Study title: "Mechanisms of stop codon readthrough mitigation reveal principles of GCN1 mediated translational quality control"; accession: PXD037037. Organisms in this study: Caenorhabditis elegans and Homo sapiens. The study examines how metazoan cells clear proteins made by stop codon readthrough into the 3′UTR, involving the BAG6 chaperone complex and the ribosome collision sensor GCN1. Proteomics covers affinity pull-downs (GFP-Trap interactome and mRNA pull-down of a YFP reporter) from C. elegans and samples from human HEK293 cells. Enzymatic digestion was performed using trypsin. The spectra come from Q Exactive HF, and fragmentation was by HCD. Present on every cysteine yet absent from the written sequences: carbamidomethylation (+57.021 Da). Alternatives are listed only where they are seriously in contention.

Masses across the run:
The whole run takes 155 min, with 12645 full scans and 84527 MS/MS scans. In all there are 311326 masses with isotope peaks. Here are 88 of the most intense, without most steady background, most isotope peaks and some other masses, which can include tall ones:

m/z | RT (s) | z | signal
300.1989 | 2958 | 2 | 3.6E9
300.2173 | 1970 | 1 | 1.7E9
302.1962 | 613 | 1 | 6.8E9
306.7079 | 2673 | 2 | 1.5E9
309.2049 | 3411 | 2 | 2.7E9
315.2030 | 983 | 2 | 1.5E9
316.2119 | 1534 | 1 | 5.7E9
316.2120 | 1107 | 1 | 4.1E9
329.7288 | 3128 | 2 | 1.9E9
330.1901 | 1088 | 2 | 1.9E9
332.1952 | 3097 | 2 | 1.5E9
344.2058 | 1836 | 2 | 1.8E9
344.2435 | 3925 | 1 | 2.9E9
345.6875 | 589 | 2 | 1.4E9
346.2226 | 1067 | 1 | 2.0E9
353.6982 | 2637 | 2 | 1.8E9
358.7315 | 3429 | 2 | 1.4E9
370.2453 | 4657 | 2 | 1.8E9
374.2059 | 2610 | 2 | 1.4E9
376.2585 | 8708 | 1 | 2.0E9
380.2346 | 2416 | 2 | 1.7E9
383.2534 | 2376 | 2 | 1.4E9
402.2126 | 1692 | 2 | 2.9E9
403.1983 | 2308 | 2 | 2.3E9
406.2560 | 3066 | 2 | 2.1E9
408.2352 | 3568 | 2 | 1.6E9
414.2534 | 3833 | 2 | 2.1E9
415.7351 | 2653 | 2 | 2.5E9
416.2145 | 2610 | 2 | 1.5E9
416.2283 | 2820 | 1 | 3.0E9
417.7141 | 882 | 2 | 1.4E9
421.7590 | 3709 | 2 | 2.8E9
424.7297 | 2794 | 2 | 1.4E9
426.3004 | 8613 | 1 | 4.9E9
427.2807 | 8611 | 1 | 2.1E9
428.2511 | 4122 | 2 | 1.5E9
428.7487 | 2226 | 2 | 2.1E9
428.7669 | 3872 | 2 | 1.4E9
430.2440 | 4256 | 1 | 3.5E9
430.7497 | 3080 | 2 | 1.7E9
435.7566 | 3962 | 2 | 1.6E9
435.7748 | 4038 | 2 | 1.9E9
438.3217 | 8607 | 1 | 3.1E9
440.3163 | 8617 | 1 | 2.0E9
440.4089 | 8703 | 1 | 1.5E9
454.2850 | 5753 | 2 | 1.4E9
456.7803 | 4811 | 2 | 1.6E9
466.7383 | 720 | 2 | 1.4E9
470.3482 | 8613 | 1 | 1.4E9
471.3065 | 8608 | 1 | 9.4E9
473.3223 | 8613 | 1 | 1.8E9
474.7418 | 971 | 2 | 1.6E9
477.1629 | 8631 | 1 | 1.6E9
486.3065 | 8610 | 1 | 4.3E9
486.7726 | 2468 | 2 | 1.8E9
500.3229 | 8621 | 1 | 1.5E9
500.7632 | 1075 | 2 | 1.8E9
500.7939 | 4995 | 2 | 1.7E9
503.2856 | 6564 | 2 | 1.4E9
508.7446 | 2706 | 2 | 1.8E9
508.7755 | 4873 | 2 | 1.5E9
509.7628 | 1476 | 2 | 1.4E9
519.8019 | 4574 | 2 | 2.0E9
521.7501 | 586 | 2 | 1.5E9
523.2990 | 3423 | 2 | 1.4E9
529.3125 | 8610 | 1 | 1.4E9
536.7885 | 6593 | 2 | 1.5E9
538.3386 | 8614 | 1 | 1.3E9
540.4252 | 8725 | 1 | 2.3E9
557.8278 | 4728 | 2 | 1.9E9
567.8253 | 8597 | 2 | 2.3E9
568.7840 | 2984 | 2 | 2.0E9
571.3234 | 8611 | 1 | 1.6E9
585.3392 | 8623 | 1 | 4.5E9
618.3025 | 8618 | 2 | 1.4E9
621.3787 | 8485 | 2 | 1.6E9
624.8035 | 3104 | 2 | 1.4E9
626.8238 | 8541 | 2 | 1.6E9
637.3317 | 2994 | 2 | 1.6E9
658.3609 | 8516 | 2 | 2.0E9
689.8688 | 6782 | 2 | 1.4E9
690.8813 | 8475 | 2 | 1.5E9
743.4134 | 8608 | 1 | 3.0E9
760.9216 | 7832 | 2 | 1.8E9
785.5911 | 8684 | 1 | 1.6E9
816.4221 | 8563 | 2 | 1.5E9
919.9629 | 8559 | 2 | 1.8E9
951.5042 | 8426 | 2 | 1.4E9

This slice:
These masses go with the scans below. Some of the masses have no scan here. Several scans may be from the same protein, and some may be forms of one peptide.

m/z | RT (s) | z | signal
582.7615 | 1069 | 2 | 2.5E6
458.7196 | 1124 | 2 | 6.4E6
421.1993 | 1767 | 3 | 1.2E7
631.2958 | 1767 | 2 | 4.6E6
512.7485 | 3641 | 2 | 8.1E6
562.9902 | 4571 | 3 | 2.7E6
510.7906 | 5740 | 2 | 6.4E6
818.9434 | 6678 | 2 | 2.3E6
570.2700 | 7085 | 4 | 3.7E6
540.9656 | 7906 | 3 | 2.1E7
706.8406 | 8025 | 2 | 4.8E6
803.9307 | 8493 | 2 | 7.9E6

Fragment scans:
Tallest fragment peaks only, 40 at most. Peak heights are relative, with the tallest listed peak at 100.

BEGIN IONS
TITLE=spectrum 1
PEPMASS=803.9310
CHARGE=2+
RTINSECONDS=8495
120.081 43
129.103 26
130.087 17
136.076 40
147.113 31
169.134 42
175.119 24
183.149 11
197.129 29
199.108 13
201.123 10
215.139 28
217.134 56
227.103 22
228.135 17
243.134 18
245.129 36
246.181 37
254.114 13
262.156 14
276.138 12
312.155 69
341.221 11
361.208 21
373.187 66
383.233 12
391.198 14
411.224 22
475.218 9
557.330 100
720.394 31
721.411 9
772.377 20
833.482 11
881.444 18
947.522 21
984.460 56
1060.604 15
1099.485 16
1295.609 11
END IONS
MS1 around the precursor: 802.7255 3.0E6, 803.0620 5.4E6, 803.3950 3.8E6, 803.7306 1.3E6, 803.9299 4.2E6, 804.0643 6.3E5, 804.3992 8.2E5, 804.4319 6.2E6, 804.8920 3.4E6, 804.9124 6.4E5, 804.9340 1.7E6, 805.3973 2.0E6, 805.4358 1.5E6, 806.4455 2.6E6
Top candidate: SSPFQLNLYPVDVK (0.99)
Source protein: Lysosomal cobalamin transporter (CELE_Y87G2A.13, Q9U1P9)
Ions assigned: 120.081 Imm-F; 129.103 y1-H2O; 130.087 y1-NH3; 136.076 Imm-Y; 147.113 y1; 246.181 y2; 254.114 b3-H2O; 312.155 internal PVD; 341.221 internal LNL; 361.208 y3; 373.187 internal PFQ; 391.198 internal NLY; 475.218 internal YPVD; 557.330 y5; 720.394 y6; 833.482 y7; 947.522 y8; 1060.604 y9
Likely interfering peptide: ELAPVDPDWFYTR, charge 2, m/z 804.89; its peaks: 175.119 y1; 243.134 b2; 411.224 b4; 772.377 y5; 984.460 y7; 1099.485 y8; 1295.609 y10

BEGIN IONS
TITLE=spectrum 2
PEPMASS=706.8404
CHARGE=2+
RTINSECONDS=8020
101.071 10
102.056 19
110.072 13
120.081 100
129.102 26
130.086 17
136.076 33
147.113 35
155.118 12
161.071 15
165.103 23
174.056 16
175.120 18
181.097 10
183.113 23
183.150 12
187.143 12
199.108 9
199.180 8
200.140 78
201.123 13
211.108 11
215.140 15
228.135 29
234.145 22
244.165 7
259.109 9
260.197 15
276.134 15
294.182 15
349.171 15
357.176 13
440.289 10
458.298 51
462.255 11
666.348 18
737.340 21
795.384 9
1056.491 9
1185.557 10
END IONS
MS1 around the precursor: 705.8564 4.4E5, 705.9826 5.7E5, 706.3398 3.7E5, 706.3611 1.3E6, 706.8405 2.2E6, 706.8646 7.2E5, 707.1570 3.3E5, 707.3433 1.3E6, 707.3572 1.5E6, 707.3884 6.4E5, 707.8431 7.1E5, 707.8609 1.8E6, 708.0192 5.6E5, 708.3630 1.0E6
Top candidate: NLENFEGFLDSK (0.99)
Source protein: KAP NTPase domain-containing protein (kdin-1, A0A061AD72)
Ions assigned: 102.056 Imm-E; 120.081 Imm-F; 129.102 y1-H2O; 130.086 y1-NH3; 147.113 y1; 200.140 a2; 211.108 b2-NH3; 228.135 b2; 234.145 y2; 349.171 y3; 357.176 b3; 462.255 y4; 666.348 y6; 795.384 y7; 1056.491 y9; 1185.557 y10

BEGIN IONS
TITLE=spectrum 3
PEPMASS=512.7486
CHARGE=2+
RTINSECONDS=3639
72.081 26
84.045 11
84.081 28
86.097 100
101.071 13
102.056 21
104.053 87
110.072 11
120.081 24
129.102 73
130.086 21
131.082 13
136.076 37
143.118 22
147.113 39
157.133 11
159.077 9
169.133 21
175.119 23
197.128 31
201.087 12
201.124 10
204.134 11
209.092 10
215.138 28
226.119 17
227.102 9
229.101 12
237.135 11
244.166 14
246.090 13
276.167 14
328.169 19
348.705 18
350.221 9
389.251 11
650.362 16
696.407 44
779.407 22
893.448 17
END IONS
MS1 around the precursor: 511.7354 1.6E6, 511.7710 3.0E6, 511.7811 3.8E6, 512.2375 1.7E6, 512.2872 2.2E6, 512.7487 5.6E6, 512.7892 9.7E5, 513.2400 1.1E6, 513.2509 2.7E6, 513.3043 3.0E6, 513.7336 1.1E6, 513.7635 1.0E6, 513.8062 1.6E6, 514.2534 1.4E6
Top candidate: MNENFITR (0.99)
Source protein: Protein kinase C-like 2 (pkc-2, P90980)
Ions assigned: 84.045 Imm-E-H2O; 86.097 Imm-L/I; 102.056 Imm-E; 104.053 Imm-M; 120.081 Imm-F; 175.119 y1; 246.090 b2; 276.167 y2; 389.251 y3; 650.362 y5; 779.407 y6; 893.448 y7

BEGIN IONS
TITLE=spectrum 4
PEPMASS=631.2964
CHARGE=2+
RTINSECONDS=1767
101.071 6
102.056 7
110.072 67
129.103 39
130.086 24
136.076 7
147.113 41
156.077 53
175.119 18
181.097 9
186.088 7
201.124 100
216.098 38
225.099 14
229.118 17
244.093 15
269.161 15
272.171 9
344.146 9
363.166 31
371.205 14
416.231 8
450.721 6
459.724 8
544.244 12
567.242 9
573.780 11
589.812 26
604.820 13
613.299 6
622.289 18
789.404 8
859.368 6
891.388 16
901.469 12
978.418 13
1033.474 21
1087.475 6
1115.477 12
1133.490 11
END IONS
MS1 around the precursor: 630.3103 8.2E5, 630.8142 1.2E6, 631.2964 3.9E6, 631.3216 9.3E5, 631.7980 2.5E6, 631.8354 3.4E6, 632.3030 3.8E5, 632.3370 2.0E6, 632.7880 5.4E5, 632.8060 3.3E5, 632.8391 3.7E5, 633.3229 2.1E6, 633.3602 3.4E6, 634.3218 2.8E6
Top candidate: DIDEFRDSHK (0.99)
Source protein: Transmembrane protein (tag-280, Q9U3J2)
Ions assigned: 102.056 Imm-E; 110.072 Imm-H; 129.103 y1-H2O; 130.086 y1-NH3; 147.113 y1; 201.124 a2; 225.099 internal SH; 229.118 b2; 344.146 b3; 371.205 y3; 450.721 y7-H2O++; 459.724 y7++; 573.780 y9++; 622.289 precursor-H2O++; 789.404 y6; 891.388 b7; 978.418 b8; 1033.474 y8; 1087.475 a9; 1115.477 b9

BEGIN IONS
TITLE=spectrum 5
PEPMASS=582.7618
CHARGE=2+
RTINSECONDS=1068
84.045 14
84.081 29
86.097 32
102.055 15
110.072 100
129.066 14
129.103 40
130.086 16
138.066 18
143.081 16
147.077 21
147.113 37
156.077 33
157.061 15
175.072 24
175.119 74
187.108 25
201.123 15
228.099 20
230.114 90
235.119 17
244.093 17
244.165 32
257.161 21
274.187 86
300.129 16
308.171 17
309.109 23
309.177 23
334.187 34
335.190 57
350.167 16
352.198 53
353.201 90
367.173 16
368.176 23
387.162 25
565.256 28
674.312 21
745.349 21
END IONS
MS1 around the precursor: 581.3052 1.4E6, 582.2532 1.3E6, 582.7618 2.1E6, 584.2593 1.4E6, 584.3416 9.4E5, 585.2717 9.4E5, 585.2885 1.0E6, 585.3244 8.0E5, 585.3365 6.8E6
Top candidate: SSSSAASSISGSH (0.99)
Source protein: Uncharacterized protein (CELE_F58D5.7, Q9NLC7)
Ions assigned: 86.097 Imm-L/I; 110.072 Imm-H; 138.066 y1-H2O; 147.077 a2; 156.077 y1; 157.061 b2-H2O; 175.072 b2; 230.114 internal SAA; 244.093 b3-H2O; 300.129 y3; 387.162 y4; 674.312 y7; 745.349 y8

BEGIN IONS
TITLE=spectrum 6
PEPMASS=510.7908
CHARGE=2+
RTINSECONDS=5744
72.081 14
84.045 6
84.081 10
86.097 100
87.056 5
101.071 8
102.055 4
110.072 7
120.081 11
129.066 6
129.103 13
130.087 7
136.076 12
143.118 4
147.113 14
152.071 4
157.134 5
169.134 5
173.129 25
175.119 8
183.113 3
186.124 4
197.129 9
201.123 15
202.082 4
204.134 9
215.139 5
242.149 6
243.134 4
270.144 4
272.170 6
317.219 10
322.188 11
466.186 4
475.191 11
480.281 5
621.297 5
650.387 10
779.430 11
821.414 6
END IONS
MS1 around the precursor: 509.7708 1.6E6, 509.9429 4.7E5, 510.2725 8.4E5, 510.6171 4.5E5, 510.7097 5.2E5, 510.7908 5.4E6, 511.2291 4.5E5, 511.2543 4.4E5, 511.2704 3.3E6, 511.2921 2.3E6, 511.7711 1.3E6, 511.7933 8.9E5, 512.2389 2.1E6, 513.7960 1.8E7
Top candidate: GAIEGLYGLK (0.98)
Source protein: Uncharacterized protein (CELE_F58D5.7, Q9NLC7)
Ions assigned: 84.045 Imm-E-H2O; 84.081 Imm-K-NH3; 86.097 Imm-L/I; 101.071 a2; 102.055 Imm-E; 129.066 b2; 129.103 y1-H2O; 130.087 y1-NH3; 136.076 Imm-Y; 147.113 y1; 215.139 internal IE-CO; 242.149 b3; 243.134 internal IE; 317.219 y3; 480.281 y4; 650.387 y6; 779.430 y7

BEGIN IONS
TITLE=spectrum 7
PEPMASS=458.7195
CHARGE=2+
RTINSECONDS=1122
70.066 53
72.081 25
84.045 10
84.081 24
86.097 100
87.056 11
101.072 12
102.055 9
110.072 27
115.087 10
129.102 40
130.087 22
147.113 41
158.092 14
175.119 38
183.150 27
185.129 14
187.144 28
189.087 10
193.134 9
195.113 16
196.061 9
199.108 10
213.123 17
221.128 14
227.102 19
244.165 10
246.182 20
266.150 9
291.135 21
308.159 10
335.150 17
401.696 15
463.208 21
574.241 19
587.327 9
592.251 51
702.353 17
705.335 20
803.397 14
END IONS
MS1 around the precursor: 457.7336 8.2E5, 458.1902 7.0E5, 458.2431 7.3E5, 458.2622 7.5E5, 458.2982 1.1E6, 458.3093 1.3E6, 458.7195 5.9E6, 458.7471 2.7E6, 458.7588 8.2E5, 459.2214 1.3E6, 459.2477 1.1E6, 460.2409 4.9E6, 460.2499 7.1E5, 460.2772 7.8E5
Top candidate: NPIEQCR (0.99)
Source protein: Protein cornichon homolog 1 (cni-1, Q22361)
Ions assigned: 70.066 Imm-P; 84.045 Imm-E-H2O; 86.097 Imm-L/I; 87.056 a1; 101.072 Imm-Q; 102.055 Imm-E; 158.092 y1-NH3; 175.119 y1; 308.159 b3-NH3; 335.150 y2; 401.696 y6++; 463.208 y3; 574.241 y4-H2O; 592.251 y4; 705.335 y5

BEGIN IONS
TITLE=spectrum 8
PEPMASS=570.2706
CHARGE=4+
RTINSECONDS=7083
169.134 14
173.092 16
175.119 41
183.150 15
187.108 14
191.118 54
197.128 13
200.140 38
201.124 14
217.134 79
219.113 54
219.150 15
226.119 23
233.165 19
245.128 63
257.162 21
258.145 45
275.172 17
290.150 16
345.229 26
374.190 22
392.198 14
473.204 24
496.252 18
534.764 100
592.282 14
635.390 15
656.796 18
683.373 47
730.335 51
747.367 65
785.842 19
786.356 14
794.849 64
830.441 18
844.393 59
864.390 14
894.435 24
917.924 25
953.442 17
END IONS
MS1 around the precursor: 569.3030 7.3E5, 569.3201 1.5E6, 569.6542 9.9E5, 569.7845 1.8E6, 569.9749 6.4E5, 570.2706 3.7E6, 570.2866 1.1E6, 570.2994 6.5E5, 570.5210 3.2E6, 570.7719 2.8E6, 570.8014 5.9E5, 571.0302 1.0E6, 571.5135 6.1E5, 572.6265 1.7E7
Top candidate: GPAFAFVEFEDHRDAEDAVR (0.99)
Source protein: Probable splicing factor, arginine/serine-rich 3 (rsp-3, Q9NEW6)
Ions assigned: 175.119 y1; 226.119 b3; 257.162 y2-NH3; 290.150 internal AFA; 345.229 y3; 534.764 y9++; 592.282 y10++; 656.796 y11++; 730.335 y12++; 785.842 y13-H2O++; 794.849 y13++; 844.393 y14++; 917.924 y15++; 953.442 y16++

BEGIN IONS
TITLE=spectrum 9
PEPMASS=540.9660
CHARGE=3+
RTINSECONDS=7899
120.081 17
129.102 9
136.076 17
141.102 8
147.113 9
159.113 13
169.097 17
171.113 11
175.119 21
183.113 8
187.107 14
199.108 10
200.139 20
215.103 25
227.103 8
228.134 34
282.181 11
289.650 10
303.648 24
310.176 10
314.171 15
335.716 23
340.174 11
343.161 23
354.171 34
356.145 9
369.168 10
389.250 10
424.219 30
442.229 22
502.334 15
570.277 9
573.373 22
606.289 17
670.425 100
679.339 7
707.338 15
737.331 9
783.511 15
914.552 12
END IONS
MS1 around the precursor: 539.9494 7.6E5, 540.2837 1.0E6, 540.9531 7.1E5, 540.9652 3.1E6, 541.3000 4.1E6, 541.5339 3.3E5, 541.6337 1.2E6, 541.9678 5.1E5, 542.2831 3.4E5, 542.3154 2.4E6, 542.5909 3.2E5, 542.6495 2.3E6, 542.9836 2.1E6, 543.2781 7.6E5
Top candidate: TPEELHMLPAITLR (0.99)
Source protein: Transmembrane protein (tag-280, Q9U3J2)
Ions assigned: 141.102 internal PA-CO; 169.097 internal PA; 171.113 a2; 175.119 y1; 199.108 b2; 227.103 internal PE; 282.181 internal LPA; 335.716 y6++; 354.171 b6++; 356.145 internal PEE; 389.250 y3; 502.334 y4; 570.277 b5; 573.373 y5; 606.289 internal PEELH; 670.425 y6; 679.339 a6; 707.338 b6; 737.331 internal PEELHM; 783.511 y7; 914.552 y8

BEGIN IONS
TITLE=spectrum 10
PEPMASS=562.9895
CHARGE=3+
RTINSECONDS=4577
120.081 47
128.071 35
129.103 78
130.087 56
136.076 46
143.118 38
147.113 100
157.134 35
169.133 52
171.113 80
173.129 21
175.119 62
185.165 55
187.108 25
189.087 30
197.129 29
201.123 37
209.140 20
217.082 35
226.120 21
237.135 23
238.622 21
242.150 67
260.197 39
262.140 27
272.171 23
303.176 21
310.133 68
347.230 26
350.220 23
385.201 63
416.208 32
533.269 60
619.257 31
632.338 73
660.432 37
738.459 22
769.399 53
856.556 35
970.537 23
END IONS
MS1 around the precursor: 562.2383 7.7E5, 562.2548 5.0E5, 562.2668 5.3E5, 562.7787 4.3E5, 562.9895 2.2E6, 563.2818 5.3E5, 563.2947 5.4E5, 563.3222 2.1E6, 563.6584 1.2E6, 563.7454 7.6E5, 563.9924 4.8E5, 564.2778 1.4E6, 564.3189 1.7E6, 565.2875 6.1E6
Top candidate: LVHGATHDPVTVISIK (0.90)
Source protein: MIF-like protein mif-2 (mif-2, Q18785)
Ions assigned: 129.103 y1-H2O; 130.087 y1-NH3; 147.113 y1; 185.165 a2; 260.197 y2; 347.230 y3; 350.220 b3; 416.208 b8++; 660.432 y6; 856.556 y8

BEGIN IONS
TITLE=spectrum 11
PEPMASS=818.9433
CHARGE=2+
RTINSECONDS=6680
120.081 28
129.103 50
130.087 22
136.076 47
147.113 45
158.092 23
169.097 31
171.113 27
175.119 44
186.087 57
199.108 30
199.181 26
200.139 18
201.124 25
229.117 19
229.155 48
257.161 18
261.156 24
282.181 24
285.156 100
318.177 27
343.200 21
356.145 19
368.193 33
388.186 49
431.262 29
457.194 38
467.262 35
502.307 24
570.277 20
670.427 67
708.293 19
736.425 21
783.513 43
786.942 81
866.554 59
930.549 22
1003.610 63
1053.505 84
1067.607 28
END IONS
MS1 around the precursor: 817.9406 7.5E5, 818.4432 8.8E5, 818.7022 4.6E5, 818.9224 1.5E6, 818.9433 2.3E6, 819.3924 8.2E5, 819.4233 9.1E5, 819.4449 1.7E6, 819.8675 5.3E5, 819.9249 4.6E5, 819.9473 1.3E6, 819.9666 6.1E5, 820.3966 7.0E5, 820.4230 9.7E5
Relative to scan 9, this peptide measures about 16.00 Da heavier. Recurring here: scan 9's b2, b5, y1, y6 and y7. Moved by the same mass: scan 9's y8 to 930.549.
Top candidate: TPEELHM(+15.99)LPAITLR (0.99)
Source protein: Transmembrane protein (tag-280, Q9U3J2)
Ions assigned: 158.092 y1-NH3; 171.113 a2; 175.119 y1; 199.108 b2; 282.181 internal LPA; 356.145 internal PEE; 457.194 b4; 570.277 b5; 670.427 y6; 783.513 y7; 786.942 precursor-CH4SO++; 866.554 y8-CH4SO; 930.549 y8; 1003.610 y9-CH4SO; 1067.607 y9

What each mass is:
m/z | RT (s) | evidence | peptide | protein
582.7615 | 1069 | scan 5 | SSSSAASSISGSH | Uncharacterized protein (Q9NLC7)
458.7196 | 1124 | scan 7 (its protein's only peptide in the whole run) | NPIEQCR | cni-1 (rests on one peptide)
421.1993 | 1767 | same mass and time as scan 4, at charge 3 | DIDEFRDSHK | tag-280
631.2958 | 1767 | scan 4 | DIDEFRDSHK | tag-280
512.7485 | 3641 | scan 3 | MNENFITR | pkc-2
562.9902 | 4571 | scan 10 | LVHGATHDPVTVISIK | mif-2
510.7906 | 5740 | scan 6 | GAIEGLYGLK | Uncharacterized protein (Q9NLC7)
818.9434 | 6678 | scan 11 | TPEELHM(+15.99)LPAITLR | tag-280
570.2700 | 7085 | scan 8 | GPAFAFVEFEDHRDAEDAVR | rsp-3
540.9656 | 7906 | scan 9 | TPEELHMLPAITLR | tag-280
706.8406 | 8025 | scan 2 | NLENFEGFLDSK | kdin-1
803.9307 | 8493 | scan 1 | SSPFQLNLYPVDVK | Lysosomal cobalamin transporter (Q9U1P9)

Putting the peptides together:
- Scans 4, 9 and 11: 2 peptides of Transmembrane protein (tag-280, Q9U3J2). These scans cover residues 113-136 of its 137 residues.
- Scans 5 and 6: 2 peptides of Uncharacterized protein (CELE_F58D5.7, Q9NLC7). These scans cover residues 168-177 and 246-258 of its 258 residues.